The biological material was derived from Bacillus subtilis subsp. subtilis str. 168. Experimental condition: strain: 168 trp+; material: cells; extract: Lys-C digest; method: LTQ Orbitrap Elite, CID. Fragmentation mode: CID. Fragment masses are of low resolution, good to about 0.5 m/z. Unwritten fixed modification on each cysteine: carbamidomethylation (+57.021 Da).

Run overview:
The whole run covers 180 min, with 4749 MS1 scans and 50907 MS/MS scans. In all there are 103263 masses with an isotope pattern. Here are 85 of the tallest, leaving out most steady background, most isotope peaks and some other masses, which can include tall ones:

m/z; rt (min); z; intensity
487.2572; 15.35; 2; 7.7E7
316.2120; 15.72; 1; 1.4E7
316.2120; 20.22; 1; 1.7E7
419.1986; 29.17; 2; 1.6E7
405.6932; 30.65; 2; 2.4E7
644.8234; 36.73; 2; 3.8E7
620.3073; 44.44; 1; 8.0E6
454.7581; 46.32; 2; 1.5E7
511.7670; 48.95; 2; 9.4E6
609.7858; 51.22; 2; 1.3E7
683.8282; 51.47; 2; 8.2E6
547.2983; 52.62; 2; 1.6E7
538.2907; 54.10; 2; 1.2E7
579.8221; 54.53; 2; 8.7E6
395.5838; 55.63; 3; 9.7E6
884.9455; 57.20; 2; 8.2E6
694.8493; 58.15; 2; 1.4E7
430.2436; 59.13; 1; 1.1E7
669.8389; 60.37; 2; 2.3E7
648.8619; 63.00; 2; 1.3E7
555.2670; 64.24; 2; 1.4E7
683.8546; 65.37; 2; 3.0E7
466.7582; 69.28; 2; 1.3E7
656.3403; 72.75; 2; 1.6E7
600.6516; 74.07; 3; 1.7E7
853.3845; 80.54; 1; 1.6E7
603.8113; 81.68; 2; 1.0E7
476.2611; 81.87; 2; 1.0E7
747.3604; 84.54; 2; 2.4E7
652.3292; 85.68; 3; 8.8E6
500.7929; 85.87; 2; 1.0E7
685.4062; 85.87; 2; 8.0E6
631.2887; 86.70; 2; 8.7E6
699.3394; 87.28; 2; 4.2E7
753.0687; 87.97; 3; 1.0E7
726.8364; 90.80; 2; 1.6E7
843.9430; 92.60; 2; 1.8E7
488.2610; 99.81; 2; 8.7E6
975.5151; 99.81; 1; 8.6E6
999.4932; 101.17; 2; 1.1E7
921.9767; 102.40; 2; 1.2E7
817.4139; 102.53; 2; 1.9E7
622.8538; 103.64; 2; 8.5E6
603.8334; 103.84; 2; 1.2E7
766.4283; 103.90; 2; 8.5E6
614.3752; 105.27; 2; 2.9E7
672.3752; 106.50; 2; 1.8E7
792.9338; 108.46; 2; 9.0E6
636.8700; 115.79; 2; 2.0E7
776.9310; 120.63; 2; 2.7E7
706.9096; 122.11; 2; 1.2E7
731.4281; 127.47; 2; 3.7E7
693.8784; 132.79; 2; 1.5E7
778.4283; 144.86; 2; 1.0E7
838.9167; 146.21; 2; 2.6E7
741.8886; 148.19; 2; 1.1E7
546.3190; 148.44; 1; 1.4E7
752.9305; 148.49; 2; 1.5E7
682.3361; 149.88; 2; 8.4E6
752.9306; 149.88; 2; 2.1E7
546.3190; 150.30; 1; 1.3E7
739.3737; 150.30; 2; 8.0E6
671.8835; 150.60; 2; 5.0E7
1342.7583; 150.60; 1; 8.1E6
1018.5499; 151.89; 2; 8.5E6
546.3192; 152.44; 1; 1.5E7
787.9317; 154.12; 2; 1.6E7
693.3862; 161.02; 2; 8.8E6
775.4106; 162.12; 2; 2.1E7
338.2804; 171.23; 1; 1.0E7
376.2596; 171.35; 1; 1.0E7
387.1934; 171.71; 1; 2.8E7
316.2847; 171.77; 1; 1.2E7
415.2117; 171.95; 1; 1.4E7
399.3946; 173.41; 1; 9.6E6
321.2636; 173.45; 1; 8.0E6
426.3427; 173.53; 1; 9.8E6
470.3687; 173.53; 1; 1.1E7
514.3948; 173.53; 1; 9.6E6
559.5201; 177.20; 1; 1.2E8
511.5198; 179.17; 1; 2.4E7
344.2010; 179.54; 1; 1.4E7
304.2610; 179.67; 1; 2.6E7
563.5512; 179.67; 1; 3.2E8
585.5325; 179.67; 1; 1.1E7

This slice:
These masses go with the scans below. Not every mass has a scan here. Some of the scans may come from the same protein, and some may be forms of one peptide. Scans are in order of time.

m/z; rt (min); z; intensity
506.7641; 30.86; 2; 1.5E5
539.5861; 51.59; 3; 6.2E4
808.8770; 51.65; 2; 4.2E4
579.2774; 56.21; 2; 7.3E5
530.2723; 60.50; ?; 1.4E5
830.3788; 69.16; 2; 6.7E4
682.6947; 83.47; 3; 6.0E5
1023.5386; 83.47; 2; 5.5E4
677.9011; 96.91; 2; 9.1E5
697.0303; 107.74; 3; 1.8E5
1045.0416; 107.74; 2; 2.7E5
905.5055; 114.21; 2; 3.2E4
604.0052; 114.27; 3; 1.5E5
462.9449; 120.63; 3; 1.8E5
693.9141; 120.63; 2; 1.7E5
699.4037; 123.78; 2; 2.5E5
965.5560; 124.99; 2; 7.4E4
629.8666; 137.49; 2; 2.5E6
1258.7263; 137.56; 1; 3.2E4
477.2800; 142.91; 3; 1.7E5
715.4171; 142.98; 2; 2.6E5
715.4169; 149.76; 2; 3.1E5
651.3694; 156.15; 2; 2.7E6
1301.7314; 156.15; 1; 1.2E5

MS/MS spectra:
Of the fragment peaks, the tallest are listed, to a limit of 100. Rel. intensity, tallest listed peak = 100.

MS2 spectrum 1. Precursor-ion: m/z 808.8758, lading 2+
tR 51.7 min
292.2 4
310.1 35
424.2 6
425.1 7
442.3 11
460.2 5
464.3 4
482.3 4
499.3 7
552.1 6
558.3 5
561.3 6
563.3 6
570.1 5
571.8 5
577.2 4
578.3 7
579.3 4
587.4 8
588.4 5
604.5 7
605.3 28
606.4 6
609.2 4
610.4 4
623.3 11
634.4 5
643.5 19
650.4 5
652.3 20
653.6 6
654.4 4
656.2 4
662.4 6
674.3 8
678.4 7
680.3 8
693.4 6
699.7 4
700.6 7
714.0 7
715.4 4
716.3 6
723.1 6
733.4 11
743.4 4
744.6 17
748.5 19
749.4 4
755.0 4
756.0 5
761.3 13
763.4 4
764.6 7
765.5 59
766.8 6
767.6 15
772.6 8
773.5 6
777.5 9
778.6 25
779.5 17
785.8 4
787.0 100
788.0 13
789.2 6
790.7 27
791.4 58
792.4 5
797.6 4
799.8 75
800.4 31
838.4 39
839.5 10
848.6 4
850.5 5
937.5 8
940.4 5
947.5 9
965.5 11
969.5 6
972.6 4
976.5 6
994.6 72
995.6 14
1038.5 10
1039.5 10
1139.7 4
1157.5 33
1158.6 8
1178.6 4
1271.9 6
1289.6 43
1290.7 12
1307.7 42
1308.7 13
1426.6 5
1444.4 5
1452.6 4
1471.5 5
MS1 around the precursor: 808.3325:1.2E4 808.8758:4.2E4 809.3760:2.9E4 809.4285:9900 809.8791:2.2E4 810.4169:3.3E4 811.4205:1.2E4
Ions assigned: y2 +YK at 310.1, y3 +D at 425.1, y6 +DNI at 767.6, y7 +A at 838.4, y9 +GV at 994.6, y10 +Y at 1157.5, y11^2 +K at 643.5, y13^2 +SD at 744.6, b4 at 460.2, b5 +Y at 623.3, b6 +G at 680.3, b8 +VA at 850.5, b9 +D at 965.5, b12 +NID at 1307.7, y2-18 at 292.2, y9-18 at 976.5, b4-18 at 442.3, b5-18 at 605.3, b6-18 at 662.4, b7-18 at 761.3, b9-18 at 947.5, b12-18 at 1289.6, b13-18 at 1452.6, y5 or a6 at 652.3, p-18^2 at 799.8, y7 iso1 at 839.5, y9 iso1 at 995.6, y10 iso1 at 1158.6, b12 iso1 at 1308.7
Suggested sequence: ESDKYGVADNIDYK
Confidence: almost certain
From: Sublancin immunity protein SunI (sunI, O31989)

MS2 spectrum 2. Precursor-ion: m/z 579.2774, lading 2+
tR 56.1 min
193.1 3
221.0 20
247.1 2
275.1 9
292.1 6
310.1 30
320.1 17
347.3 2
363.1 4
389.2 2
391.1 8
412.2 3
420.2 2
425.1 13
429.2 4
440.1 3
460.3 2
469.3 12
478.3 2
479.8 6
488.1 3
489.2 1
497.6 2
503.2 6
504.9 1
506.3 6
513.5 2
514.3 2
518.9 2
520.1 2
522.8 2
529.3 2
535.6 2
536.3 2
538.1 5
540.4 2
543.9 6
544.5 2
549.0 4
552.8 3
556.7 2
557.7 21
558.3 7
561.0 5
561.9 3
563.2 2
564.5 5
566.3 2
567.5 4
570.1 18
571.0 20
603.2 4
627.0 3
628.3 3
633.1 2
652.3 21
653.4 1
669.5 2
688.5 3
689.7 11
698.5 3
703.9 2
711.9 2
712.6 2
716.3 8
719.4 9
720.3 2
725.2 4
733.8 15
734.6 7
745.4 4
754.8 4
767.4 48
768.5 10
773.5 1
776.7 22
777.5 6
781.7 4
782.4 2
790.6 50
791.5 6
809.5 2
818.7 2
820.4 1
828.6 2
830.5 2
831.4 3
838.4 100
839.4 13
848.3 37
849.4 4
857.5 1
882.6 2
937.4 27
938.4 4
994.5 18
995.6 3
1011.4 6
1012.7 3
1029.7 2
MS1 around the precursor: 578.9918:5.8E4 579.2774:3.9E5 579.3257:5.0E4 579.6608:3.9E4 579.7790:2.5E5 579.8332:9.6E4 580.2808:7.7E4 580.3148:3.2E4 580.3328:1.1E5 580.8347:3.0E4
Relative to scan 1, this peptide measures about 459.20 Da lighter. The peaks in common include that scan's y2, y3, y6, y7 and y9. Shifted by that mass: that scan's b6 to 221.0 (b2 here), b8 to 391.1 (b4 here), b9 to 506.3 (b5 here), b12 to 848.3 (b8 here).
Ions assigned: y2 +YK at 310.1, y3 +D at 425.1, y5 +NI at 652.3, y6 +D at 767.4, y7 +A at 838.4, y8 +V at 937.4, y8^2 at 469.3, y9 +G at 994.5, b2 +YG at 221.0, b3 +V at 320.1, b4 +A at 391.1, b5 +D at 506.3, b8 +NID at 848.3, b9 +Y at 1011.4, b5-18 at 488.1, b6-17 at 603.2, b7-17 at 716.3, b8-17 at 831.4, a2 at 193.1, a4 at 363.1, p-18^2 at 570.1, b5-18 iso1 at 489.2, y5 iso1 at 653.4, y6 iso1 at 768.5, y7 iso1 at 839.4, b8 iso1 at 849.4, y8 iso1 at 938.4, y9 iso1 at 995.6
Suggested sequence: YGVADNIDYK
Confidence: almost certain
From: Sublancin immunity protein SunI (sunI, O31989)

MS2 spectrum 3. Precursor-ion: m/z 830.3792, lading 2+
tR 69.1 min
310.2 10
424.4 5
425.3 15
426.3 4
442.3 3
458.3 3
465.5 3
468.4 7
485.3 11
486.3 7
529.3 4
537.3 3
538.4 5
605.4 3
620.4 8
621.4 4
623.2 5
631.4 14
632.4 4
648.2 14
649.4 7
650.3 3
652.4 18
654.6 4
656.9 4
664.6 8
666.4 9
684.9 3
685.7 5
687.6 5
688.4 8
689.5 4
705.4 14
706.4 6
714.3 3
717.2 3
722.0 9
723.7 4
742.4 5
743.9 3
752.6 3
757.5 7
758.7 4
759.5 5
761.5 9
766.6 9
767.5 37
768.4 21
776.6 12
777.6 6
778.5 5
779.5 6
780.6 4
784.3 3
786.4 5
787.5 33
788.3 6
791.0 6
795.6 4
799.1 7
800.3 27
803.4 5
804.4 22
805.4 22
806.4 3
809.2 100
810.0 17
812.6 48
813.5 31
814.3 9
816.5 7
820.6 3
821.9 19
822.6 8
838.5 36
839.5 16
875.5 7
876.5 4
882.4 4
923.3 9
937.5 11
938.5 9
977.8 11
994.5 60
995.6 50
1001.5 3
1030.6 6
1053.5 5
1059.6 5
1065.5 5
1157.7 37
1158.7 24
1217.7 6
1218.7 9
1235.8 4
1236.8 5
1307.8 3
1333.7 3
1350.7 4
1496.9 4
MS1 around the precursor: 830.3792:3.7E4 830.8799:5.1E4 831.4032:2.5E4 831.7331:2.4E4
Compared with scan 1, the neutral mass is about 43.01 Da heavier. Shared peaks include that scan's y2, y3, y6, y7, y9 and y10. Shifted by that mass: that scan's b5 to 666.4, b12 to 1350.7.
Ions assigned: y2 +YK at 310.2, y3 +D at 425.3, y4 +I at 538.4, y5 +N at 652.4, y6 +D at 767.5, y7 +A at 838.5, y8 +V at 937.5, y9 +G at 994.5, y10 +Y at 1157.7, b5 at 666.4, b12 at 1350.7, b4-18 at 485.3, b5-18 at 648.2, b6-18 at 705.4, b7-18 at 804.4, b8-18 at 875.5, b11-18 at 1217.7, b12-17 at 1333.7, y3 iso1 at 426.3, y6 iso1 at 768.4, y7 iso1 at 839.5, y10 iso1 at 1158.7
Suggested sequence: ESDK(+43.01)YGVADNIDYK
Confidence: highly likely
From: Sublancin immunity protein SunI (sunI, O31989)

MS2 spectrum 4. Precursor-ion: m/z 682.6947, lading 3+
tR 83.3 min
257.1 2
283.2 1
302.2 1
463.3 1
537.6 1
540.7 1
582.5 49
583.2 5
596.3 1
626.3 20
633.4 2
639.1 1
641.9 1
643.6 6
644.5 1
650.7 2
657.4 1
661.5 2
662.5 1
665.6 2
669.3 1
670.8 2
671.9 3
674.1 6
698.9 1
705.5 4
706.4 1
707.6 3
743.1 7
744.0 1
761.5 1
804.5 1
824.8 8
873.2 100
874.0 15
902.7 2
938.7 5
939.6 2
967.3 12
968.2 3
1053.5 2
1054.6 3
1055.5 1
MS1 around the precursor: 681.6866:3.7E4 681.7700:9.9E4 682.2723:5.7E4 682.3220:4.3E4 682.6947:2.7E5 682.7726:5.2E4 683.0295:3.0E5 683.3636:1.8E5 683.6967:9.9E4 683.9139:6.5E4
Ions assigned: y6 at 705.5, y11^2 at 643.6, y12^2 +Q at 707.6, y13^2 +A at 743.1, y14^2 +Y at 824.8, y15^2 +P at 873.2, y15^3 at 582.5, y16^2 +M at 938.7, y16^3 at 626.3, y17^2 +G at 967.3, b6 at 633.4, y6 iso1 at 706.4
Suggested sequence: IGMPYAQPDRIVIETTNK
Confidence: almost certain
From: Sublancin immunity protein SunI (sunI, O31989)

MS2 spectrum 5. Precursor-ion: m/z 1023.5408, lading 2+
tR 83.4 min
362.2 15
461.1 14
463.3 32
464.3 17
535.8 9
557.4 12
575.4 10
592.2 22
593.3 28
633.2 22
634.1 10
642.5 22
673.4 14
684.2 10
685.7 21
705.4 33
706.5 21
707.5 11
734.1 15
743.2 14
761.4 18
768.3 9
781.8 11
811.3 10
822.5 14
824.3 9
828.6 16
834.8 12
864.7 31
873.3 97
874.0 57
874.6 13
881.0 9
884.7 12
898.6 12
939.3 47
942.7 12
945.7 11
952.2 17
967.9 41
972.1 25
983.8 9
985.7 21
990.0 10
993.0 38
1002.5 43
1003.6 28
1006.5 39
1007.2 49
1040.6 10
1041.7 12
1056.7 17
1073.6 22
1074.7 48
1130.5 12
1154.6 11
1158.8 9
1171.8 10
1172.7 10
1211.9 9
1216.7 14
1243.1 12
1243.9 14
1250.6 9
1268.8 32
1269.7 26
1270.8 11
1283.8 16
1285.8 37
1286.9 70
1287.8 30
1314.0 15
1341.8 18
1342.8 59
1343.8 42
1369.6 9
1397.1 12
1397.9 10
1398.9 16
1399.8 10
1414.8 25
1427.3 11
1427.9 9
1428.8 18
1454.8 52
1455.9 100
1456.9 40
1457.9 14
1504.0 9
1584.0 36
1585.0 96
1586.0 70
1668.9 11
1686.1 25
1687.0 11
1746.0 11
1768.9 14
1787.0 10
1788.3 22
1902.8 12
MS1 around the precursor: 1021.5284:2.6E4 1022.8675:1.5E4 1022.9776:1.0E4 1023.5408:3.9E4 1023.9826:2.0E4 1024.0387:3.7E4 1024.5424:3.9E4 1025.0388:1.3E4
The same neutral mass as scan 4, at another charge and at about the same time. The peaks in common include scan 4's b6, y6, y13^2 and y15^2.
Ions assigned: y3 +TNK at 362.2, y4 +T at 463.3, y5 +E at 592.2, y6 +I at 705.4, y9 +RIV at 1073.6, y11 +PD at 1285.8, y13^2 +AQ at 743.2, y15^2 +PY at 873.3, b6 at 633.2, b7 +Q at 761.4, b12 at 1341.8, b13 +I at 1454.8, b14 +E at 1584.0, y9-17 at 1056.7, y11-17 at 1268.8, b16-17 at 1768.9, b6 iso1 at 634.1, y11-17 iso1 at 1269.7
Suggested sequence: IGMPYAQPDRIVIETTNK
Confidence: almost certain
From: Sublancin immunity protein SunI (sunI, O31989)

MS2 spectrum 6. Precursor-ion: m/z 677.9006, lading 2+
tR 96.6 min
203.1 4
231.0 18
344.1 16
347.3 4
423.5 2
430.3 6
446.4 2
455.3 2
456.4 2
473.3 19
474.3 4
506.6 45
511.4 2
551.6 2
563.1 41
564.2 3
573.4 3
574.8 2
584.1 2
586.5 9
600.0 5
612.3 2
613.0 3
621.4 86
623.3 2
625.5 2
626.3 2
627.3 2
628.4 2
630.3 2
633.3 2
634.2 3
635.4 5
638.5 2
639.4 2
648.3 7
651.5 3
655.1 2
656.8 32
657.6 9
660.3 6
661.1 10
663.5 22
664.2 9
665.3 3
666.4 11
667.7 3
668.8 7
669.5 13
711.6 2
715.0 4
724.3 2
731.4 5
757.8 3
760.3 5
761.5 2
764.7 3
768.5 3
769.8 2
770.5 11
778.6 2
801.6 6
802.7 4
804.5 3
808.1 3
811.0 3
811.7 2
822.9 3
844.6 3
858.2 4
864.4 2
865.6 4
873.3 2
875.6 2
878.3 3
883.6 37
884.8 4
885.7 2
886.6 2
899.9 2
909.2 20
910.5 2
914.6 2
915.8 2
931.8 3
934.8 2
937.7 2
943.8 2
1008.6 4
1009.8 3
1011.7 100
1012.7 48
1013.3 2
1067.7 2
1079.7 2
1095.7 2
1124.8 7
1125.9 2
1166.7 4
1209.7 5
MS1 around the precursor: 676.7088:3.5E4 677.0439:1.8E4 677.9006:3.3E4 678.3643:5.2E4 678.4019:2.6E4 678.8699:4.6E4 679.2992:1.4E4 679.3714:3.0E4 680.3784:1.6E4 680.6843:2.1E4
Ions assigned: y3 +SIK at 347.3, y4 +V at 446.4, y7 +NQI at 801.6, y9 +PI at 1011.7, y9^2 at 506.6, y10 +I at 1124.8, y10^2 at 563.1, b2 +TE at 231.0, b3 +I at 344.1, b9 at 1008.6, b10 +S at 1095.7, b6-17 at 651.5, a2 at 203.1, y7 iso1 at 802.7, y9 iso1 at 1012.7, y10 iso1 at 1125.9
Suggested sequence: TEIPINQIVSIK
Confidence: almost certain
From: Sublancin immunity protein SunI (sunI, O31989)

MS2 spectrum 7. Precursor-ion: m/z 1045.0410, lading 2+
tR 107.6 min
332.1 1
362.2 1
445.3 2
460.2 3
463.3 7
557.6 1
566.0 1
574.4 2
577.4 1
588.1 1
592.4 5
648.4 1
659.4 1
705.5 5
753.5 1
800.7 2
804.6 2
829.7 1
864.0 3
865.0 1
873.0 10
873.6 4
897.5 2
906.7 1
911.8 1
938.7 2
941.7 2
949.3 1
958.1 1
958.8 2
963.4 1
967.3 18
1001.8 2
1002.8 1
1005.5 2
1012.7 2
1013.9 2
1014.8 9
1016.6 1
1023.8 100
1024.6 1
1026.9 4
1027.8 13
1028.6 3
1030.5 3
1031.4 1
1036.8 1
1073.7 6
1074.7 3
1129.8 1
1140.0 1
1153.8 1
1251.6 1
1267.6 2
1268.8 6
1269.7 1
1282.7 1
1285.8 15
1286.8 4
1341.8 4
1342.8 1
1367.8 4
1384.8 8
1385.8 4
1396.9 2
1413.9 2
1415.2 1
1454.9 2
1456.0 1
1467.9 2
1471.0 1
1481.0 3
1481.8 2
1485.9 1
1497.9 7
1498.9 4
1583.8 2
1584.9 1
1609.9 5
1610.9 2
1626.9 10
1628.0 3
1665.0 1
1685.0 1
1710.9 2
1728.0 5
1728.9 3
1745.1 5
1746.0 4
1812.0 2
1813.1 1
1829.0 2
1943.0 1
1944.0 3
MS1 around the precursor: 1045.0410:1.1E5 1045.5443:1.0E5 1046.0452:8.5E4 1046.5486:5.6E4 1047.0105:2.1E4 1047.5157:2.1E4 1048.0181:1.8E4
Against scan 5, the neutral mass is about 43.00 Da heavier. Recurring here: scan 5's y4, y5, y6, y9 and y15^2. Moved by the same mass: scan 5's b12 to 1384.8, b13 to 1497.9, b14 to 1626.9.
Ions assigned: y4 at 463.3, y5 +E at 592.4, y6 +I at 705.5, y7 +V at 804.6, y9 +RI at 1073.7, y12 +QPD at 1413.9, y15 +PYA at 1745.1, y15^2 at 873.0, y17^2 +GM at 967.3, b12 at 1384.8, b13 +I at 1497.9, b14 +E at 1626.9, y5-18 at 574.4, b12-17 at 1367.8, b13-17 at 1481.0, b14-17 at 1609.9, y11 or b11 at 1285.8, y9 iso1 at 1074.7, b12 iso1 at 1385.8, b13-17 iso1 at 1481.8, b13 iso1 at 1498.9, b14-17 iso1 at 1610.9, b14 iso1 at 1628.0, y15 iso1 at 1746.0
Suggested sequence: (+43.01)-IGMPYAQPDRIVIETTNK
Confidence: highly likely
From: Sublancin immunity protein SunI (sunI, O31989)

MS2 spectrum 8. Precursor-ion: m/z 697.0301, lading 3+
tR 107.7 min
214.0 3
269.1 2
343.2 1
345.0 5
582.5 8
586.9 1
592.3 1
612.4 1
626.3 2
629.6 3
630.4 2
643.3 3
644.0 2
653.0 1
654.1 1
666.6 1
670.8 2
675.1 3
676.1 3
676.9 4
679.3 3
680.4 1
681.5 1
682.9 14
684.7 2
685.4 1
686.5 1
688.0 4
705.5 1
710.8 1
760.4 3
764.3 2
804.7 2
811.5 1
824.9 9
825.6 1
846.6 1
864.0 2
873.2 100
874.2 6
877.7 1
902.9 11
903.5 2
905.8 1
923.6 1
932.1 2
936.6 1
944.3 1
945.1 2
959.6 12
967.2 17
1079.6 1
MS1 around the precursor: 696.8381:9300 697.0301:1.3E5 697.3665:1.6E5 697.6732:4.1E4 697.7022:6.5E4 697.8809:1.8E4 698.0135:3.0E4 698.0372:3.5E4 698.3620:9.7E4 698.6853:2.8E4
Compared with scan 4, this peptide measures about 43.01 Da heavier. Recurring here: that scan's y14^2, y15^2, y15^3 and y17^2.
Ions assigned: y14^2 at 824.9, y15^2 +P at 873.2, y15^3 at 582.5, y17^2 +GM at 967.2, b2 +(+43.01)-IG at 214.0, b3 +M at 345.0, y15-18^2 at 864.0
Suggested sequence: (+43.01)-IGMPYAQPDRIVIETTNK
Confidence: highly likely
From: Sublancin immunity protein SunI (sunI, O31989)

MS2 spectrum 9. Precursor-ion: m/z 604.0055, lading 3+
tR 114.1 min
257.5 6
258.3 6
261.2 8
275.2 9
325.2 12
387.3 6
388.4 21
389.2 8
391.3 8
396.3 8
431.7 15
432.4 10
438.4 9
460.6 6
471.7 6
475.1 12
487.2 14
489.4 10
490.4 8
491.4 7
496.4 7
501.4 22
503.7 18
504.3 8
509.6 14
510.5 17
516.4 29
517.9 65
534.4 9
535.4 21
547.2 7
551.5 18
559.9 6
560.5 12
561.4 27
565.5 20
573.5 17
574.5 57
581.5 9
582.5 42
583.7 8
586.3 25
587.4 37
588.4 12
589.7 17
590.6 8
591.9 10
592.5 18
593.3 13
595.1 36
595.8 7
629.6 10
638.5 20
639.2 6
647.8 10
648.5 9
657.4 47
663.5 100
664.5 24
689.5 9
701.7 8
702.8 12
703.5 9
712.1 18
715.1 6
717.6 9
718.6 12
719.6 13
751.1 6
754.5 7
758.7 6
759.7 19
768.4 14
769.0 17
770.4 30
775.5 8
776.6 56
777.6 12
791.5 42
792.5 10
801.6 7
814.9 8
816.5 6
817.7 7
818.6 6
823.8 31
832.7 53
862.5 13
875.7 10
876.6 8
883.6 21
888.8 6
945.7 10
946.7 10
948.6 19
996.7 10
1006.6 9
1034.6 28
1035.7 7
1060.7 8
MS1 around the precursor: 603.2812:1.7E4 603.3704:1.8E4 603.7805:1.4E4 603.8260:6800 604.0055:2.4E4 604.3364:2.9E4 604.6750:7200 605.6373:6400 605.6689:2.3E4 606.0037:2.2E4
Ions assigned: y2 +QK at 275.2, y3 +I at 388.4, y4 +F at 535.4, y6 +QQ at 791.5, y7 +A at 862.5, y9 +N(+0.98)G at 1034.6, y9^2 at 517.9, y11^2 +FL at 647.8, b4 at 516.4, b6 +FL at 776.6, b8 +N(+0.98)G at 948.6, b8^2 at 475.1, b9^2 +A at 510.5, b11^2 +QQ at 638.5, b12^2 +F at 712.1, b14^2 +IQ at 832.7, y10^2 or b10^2 at 574.5, y5 or b5 at 663.5, b6 iso1 at 777.6, y6 iso1 at 792.5, y9 iso1 at 1035.7
Suggested sequence: RFLVFLN(+0.98)GAQQFIQK
Confidence: highly likely
From: Sublancin immunity protein SunI (sunI, O31989)

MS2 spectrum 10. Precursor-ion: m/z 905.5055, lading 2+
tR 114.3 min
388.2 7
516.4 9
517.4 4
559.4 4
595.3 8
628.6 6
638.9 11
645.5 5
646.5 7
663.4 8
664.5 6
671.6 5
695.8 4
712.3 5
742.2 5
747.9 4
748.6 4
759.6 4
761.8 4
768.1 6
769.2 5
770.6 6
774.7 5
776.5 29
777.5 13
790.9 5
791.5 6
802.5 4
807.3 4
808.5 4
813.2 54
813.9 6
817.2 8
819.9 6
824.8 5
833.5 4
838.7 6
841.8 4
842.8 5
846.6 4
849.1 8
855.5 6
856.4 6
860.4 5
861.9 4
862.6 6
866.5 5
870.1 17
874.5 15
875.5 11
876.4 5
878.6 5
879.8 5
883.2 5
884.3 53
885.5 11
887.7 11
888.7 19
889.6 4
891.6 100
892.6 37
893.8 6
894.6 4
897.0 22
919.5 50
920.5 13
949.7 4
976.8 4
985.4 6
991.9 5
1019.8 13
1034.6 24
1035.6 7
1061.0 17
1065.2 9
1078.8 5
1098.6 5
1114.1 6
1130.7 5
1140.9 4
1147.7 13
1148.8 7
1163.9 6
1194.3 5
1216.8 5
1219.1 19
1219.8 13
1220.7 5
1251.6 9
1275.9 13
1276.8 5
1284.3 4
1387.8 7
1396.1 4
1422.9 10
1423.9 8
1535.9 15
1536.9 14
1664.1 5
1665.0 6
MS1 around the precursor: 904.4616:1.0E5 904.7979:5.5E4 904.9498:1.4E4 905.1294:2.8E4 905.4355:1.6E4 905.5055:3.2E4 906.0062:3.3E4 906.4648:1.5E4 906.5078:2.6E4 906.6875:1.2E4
Same neutral mass as scan 9, at another charge and at about the same time. The peaks in common include scan 9's b4, b6, y3, y6, y7 and y9.
Ions assigned: y3 +IQK at 388.2, y6 +QQF at 791.5, y7 +A at 862.6, y8 +G at 919.5, y9 +N(+0.98) at 1034.6, b4 at 516.4, b6 +FL at 776.5, b7 +N(+0.98) at 891.6, b9 +GA at 1019.8, b11 +QQ at 1275.9, b12 +F at 1422.9, b13 +I at 1535.9, b14 +Q at 1664.1, b6-17 at 759.6, b7-17 at 874.5, a6 at 748.6, y5 or b5 at 663.4, y10 or b10 at 1147.7, b6 iso1 at 777.5, b7-17 iso1 at 875.5, b7 iso1 at 892.6, y8 iso1 at 920.5, y9 iso1 at 1035.6, b12 iso1 at 1423.9, b13 iso1 at 1536.9
Suggested sequence: RFLVFLN(+0.98)GAQQFIQK
Confidence: almost certain
From: Sublancin immunity protein SunI (sunI, O31989)

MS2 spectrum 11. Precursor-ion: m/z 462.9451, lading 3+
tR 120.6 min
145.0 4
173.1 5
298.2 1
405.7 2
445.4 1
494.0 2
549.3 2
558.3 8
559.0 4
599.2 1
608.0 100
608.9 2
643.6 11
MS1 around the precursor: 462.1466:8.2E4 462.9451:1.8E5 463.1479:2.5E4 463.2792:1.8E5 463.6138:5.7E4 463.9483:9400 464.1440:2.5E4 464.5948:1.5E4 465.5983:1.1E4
Ions assigned: y11^2 at 608.0, y12^2 +A at 643.6, b2 +TA at 173.1, a2 at 145.0, y5 or y10^2 at 558.3
Suggested sequence: TAVELVESLLGKK
Confidence: highly likely
From: Arginase (rocF, P39138)

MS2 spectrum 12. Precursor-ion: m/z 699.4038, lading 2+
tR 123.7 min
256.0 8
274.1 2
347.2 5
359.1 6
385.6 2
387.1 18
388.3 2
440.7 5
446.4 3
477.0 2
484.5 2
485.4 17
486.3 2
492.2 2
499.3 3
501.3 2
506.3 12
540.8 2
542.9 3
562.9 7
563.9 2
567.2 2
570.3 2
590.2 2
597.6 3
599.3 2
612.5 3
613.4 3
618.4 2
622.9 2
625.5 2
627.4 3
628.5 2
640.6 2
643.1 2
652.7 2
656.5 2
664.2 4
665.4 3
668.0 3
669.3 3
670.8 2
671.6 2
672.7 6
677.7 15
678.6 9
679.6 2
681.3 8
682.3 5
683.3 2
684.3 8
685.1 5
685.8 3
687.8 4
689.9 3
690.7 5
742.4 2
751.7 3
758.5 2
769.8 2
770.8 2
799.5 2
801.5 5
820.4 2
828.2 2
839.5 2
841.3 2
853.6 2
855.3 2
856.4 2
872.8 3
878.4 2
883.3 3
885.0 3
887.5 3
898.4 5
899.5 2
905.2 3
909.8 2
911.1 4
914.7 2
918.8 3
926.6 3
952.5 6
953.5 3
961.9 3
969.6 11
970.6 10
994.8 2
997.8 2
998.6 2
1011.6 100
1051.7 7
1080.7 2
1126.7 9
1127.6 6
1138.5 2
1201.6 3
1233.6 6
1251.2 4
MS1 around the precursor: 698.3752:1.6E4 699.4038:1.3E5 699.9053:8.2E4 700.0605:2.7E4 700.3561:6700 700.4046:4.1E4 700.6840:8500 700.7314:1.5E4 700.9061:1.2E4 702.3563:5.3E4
Compared with scan 6, this peptide measures about 43.01 Da heavier. The peaks in common include that scan's y3, y4, y7, y9, y9^2 and y10^2. Moved by the same mass: that scan's b2 to 274.1, b3 to 387.1, b9 to 1051.7.
Ions assigned: y3 +SIK at 347.2, y4 +V at 446.4, y7 +NQI at 801.5, y9 +PI at 1011.6, y9^2 at 506.3, y10^2 +I at 562.9, y11^2 +E at 627.4, b2 +(+43.01)-TE at 274.1, b3 +I at 387.1, b7 at 839.5, b8 +I at 952.5, b9 +V at 1051.7, b2-18 at 256.0, a3 at 359.1, b8 iso1 at 953.5
Suggested sequence: (+43.01)-TEIPINQIVSIK
Confidence: highly likely
From: Sublancin immunity protein SunI (sunI, O31989)

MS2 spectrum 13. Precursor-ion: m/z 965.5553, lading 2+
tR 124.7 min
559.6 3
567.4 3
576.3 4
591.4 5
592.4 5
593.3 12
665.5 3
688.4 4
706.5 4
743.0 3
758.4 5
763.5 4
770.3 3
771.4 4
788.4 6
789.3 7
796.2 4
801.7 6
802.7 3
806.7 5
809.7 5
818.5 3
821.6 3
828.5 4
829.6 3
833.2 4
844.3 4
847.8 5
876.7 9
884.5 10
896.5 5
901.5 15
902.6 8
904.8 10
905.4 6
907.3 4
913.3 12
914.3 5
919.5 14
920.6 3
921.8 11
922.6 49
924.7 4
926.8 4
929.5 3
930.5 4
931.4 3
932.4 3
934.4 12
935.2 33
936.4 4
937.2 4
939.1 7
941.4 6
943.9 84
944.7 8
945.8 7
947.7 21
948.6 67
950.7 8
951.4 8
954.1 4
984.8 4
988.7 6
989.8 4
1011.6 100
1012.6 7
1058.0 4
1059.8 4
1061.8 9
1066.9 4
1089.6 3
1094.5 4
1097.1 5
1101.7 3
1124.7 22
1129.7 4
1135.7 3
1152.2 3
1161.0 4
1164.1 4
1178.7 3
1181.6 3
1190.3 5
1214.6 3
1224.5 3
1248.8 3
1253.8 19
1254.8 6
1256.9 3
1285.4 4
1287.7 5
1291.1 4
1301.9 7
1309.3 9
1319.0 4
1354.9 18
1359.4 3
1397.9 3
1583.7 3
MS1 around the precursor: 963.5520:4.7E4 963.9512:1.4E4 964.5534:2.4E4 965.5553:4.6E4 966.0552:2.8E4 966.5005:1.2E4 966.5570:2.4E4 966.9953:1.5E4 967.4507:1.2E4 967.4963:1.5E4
Ions assigned: y9 at 1011.6, y10 +I at 1124.7, y11 +E at 1253.8, y12 +T at 1354.9, b5 at 576.3, b8 +TEI at 919.5, b10 +PI at 1129.7, y8-18 at 896.5, b7-18 at 788.4, b7-17 at 789.3, b8-18 at 901.5, a10 at 1101.7, b8-18 iso1 at 902.6, b8 iso1 at 920.6, y9 iso1 at 1012.6, y11 iso1 at 1254.8
Suggested sequence: FGLSK(+43.01)TEIPINQIVSIK
Confidence: about even
Alternative assignments: (+43.01)-FGLSKTEIPINQIVSIK - about even
The peaks do not settle the modification site.
From: Sublancin immunity protein SunI (sunI, O31989), if the peptide is right

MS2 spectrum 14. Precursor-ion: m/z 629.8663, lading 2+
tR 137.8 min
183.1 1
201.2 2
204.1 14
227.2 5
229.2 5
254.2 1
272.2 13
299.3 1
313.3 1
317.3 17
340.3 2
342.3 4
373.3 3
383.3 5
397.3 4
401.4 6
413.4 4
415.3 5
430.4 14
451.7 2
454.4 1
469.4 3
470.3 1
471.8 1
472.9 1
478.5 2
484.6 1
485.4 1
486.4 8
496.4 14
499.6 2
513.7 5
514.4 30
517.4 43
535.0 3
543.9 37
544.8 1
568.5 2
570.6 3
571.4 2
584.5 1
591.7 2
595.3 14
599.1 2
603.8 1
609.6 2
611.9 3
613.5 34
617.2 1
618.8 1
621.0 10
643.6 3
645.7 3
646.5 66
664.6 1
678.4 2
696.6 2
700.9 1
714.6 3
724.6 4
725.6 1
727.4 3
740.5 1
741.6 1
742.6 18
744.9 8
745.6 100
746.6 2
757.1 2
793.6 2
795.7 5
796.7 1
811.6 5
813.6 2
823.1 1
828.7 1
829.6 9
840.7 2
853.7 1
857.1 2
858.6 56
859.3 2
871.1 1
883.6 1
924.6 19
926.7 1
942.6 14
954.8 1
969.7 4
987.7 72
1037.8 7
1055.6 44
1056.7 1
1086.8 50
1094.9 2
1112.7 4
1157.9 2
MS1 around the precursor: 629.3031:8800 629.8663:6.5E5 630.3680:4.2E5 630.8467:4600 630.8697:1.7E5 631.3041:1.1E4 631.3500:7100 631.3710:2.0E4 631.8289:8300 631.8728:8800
Ions assigned: y2 +GK at 204.1, y3 +L at 317.3, y4 +L at 430.4, y5 +S at 517.4, y6 +E at 646.5, y7 +V at 745.6, y8 +L at 858.6, y9 +E at 987.7, y10 +V at 1086.8, y10^2 at 543.9, b3 +TAV at 272.2, b4 +E at 401.4, b5 +L at 514.4, b6 +V at 613.5, b7 +E at 742.6, b8 +S at 829.6, b9 +L at 942.6, b10 +L at 1055.6, b11 +G at 1112.7, y4-17 at 413.4, y7-18 at 727.4, y9-18 at 969.7, b4-18 at 383.3, b5-18 at 496.4, b6-18 at 595.3, b8-18 at 811.6, b9-18 at 924.6, a4 at 373.3, a5 at 486.4, a7 at 714.6, p-18^2 at 621.0, y7 iso1 at 746.6, b10 iso1 at 1056.7
Suggested sequence: TAVELVESLLGK
Confidence: almost certain
From: Arginase (rocF, P39138)

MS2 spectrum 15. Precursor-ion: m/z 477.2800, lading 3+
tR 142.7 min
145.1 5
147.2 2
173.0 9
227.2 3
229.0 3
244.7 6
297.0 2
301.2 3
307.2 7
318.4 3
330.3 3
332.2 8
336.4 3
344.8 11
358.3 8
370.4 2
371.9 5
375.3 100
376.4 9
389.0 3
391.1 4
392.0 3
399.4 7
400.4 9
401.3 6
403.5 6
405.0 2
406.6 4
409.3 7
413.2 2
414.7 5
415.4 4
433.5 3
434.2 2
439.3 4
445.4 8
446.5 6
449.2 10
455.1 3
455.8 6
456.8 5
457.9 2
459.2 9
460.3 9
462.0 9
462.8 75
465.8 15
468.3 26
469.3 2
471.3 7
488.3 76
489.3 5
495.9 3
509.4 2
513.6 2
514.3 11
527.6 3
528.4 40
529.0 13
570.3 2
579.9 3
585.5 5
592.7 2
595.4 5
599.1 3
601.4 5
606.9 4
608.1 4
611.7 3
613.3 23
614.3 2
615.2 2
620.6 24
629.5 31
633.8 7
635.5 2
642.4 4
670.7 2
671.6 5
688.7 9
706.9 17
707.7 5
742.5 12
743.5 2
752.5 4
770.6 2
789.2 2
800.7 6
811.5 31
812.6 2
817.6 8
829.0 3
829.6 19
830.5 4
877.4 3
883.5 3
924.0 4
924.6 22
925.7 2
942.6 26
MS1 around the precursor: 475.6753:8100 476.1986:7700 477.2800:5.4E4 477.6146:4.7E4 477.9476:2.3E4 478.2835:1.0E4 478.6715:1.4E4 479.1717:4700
Against scan 14, this peptide measures about 171.10 Da heavier. The peaks in common include that scan's b5, b6, b7, b8 and b9. Moved by the same mass, divided by the ion's charge: that scan's y2 to 375.3 (y3 here), y3 to 488.3 (y4 here), y4 to 601.4 (y5 here), y6 to 817.6 (y7 here), y10^2 to 629.5 (y11^2 here).
Ions assigned: y1 +K at 147.2, y2 +K(+43.01) at 318.4, y3 +G at 375.3, y4 +L at 488.3, y5 +L at 601.4, y6^2 +S at 344.8, y7 +E at 817.6, y8^2 +V at 459.2, y10^2 +EL at 579.9, y11^2 +V at 629.5, b2 +TA at 173.0, b5 +VEL at 514.3, b6 +V at 613.3, b7 +E at 742.5, b8 +S at 829.6, b9 +L at 942.6, b10^2 +L at 528.4, y7-18^2 at 400.4, y11-18^2 at 620.6, b9-18^2 at 462.8, a2 at 145.1, y3 iso1 at 376.4, y4 iso1 at 489.3, b6 iso1 at 614.3, b7 iso1 at 743.5, b8 iso1 at 830.5
Suggested sequence: TAVELVESLLGK(+43.01)K
Confidence: highly likely
From: Arginase (rocF, P39138)

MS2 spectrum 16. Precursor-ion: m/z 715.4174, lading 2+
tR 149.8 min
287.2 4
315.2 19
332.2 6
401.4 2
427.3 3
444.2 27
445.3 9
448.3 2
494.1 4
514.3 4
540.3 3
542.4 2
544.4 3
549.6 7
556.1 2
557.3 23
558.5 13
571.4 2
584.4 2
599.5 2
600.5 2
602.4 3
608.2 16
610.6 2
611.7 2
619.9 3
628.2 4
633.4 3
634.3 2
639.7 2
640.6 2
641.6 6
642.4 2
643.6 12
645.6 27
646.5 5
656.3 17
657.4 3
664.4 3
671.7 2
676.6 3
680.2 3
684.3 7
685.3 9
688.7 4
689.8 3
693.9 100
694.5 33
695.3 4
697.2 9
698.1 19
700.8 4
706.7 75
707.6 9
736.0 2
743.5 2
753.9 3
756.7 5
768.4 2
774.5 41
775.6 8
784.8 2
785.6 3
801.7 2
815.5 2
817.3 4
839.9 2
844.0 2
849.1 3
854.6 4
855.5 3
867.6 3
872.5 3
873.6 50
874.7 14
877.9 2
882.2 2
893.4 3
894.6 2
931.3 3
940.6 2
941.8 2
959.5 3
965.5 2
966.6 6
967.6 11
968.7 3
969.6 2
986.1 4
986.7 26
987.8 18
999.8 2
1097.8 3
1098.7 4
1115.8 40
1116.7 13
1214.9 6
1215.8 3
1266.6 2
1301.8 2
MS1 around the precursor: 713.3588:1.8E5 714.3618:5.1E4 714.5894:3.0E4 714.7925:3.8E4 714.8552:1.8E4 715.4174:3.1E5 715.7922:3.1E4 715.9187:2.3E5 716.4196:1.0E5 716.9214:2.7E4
Ions assigned: y3 +GKK at 332.2, y6 +SLL at 645.6, y7 +E at 774.5, y8 +V at 873.6, y9 +L at 986.7, y10 +E at 1115.8, y11 +V at 1214.9, y11^2 at 608.2, y12^2 +A at 643.6, b3 +(+43.01)-TAV at 315.2, b4 +E at 444.2, b5 +L at 557.3, b6 +V at 656.3, b7 +E at 785.6, b8 +S at 872.5, y10-18 at 1097.8, b8-18 at 854.6, b9-18 at 967.6, a3 at 287.2, p-18^2 at 706.7, y6 iso1 at 646.5, b6 iso1 at 657.4, y7 iso1 at 775.6, y8 iso1 at 874.7, y9 iso1 at 987.8, y10 iso1 at 1116.7, y11 iso1 at 1215.8
Suggested sequence: (+43.01)-TAVELVESLLGKK
Confidence: highly likely
From: Arginase (rocF, P39138)

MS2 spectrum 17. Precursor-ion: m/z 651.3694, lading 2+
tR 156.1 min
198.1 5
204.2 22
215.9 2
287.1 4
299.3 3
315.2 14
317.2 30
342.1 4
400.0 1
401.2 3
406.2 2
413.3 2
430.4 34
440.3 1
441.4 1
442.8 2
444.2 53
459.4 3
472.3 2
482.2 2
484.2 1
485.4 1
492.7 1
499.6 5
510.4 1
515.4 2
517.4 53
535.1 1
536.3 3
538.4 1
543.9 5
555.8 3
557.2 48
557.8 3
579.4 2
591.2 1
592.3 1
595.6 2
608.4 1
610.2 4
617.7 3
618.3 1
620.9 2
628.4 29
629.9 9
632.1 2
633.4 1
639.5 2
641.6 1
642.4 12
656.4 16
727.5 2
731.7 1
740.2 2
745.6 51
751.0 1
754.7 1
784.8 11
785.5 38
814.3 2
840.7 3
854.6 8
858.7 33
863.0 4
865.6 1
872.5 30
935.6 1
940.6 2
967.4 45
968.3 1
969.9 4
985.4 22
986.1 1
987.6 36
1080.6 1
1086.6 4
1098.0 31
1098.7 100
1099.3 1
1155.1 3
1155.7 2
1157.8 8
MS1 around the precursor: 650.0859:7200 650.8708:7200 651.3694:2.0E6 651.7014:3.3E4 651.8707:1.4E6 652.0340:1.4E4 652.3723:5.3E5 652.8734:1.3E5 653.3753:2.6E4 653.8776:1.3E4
Relative to scan 14, this peptide measures about 43.01 Da heavier. Recurring here: that scan's y3, y4, y5, y7, y8, y9, y10 and y10^2. Moved by the same mass: scan 14's b3 to 315.2, b4 to 444.2, b5 to 557.2, b6 to 656.4, b7 to 785.5.
Ions assigned: y2 +GK at 204.2, y3 +L at 317.2, y4 +L at 430.4, y5 +S at 517.4, y7 +VE at 745.6, y8 +L at 858.7, y9 +E at 987.6, y10 +V at 1086.6, y10^2 at 543.9, y11 +A at 1157.8, b3 +(+43.01)-TAV at 315.2, b4 +E at 444.2, b5 +L at 557.2, b6 +V at 656.4, b7 +E at 785.5, b8 +S at 872.5, b9 +L at 985.4, b10 +L at 1098.7, b11 +G at 1155.7, y3-18 at 299.3, y4-17 at 413.3, y7-18 at 727.5, y8-18 at 840.7, b2-18 at 198.1, b8-18 at 854.6, y6-18 or a6 at 628.4, p-18^2 at 642.4
Suggested sequence: (+43.01)-TAVELVESLLGK
Confidence: highly likely
From: Arginase (rocF, P39138)

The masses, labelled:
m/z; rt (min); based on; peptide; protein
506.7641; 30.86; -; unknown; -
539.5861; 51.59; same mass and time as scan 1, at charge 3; ESDKYGVADNIDYK; sunI
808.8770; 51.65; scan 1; ESDKYGVADNIDYK; sunI
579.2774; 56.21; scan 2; YGVADNIDYK; sunI
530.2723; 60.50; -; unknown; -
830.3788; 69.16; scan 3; ESDK(+43.01)YGVADNIDYK; sunI
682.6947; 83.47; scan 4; IGMPYAQPDRIVIETTNK; sunI
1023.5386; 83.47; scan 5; IGMPYAQPDRIVIETTNK; sunI
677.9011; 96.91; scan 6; TEIPINQIVSIK; sunI
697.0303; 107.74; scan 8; (+43.01)-IGMPYAQPDRIVIETTNK; sunI
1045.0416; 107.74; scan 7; (+43.01)-IGMPYAQPDRIVIETTNK; sunI
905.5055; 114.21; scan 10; RFLVFLN(+0.98)GAQQFIQK; sunI
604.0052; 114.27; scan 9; RFLVFLN(+0.98)GAQQFIQK; sunI
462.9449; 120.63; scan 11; TAVELVESLLGKK; rocF
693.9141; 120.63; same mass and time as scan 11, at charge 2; TAVELVESLLGKK; rocF
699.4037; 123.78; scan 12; (+43.01)-TEIPINQIVSIK; sunI
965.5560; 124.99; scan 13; FGLSK(+43.01)TEIPINQIVSIK (only a guess); sunI, if the peptide is right
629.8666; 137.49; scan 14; TAVELVESLLGK; rocF
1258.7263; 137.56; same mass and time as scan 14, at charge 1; TAVELVESLLGK; rocF
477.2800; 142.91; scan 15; TAVELVESLLGK(+43.01)K; rocF
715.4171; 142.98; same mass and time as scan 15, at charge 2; TAVELVESLLGK(+43.01)K; rocF
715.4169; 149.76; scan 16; (+43.01)-TAVELVESLLGKK; rocF
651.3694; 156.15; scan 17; (+43.01)-TAVELVESLLGK; rocF
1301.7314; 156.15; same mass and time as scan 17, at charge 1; (+43.01)-TAVELVESLLGK; rocF

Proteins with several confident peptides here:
- Scans 1, 2, 3, 4, 5, 6, 7, 8, 9, 10 and 12: 5 peptides of Sublancin immunity protein SunI (sunI, O31989). These scans cover residues 41-99 of its 105 residues. Scan 13 may belong here too.
- Scans 11, 14, 15, 16 and 17: 2 peptides of Arginase (rocF, P39138). These scans cover residues 282-294 of its 296 residues.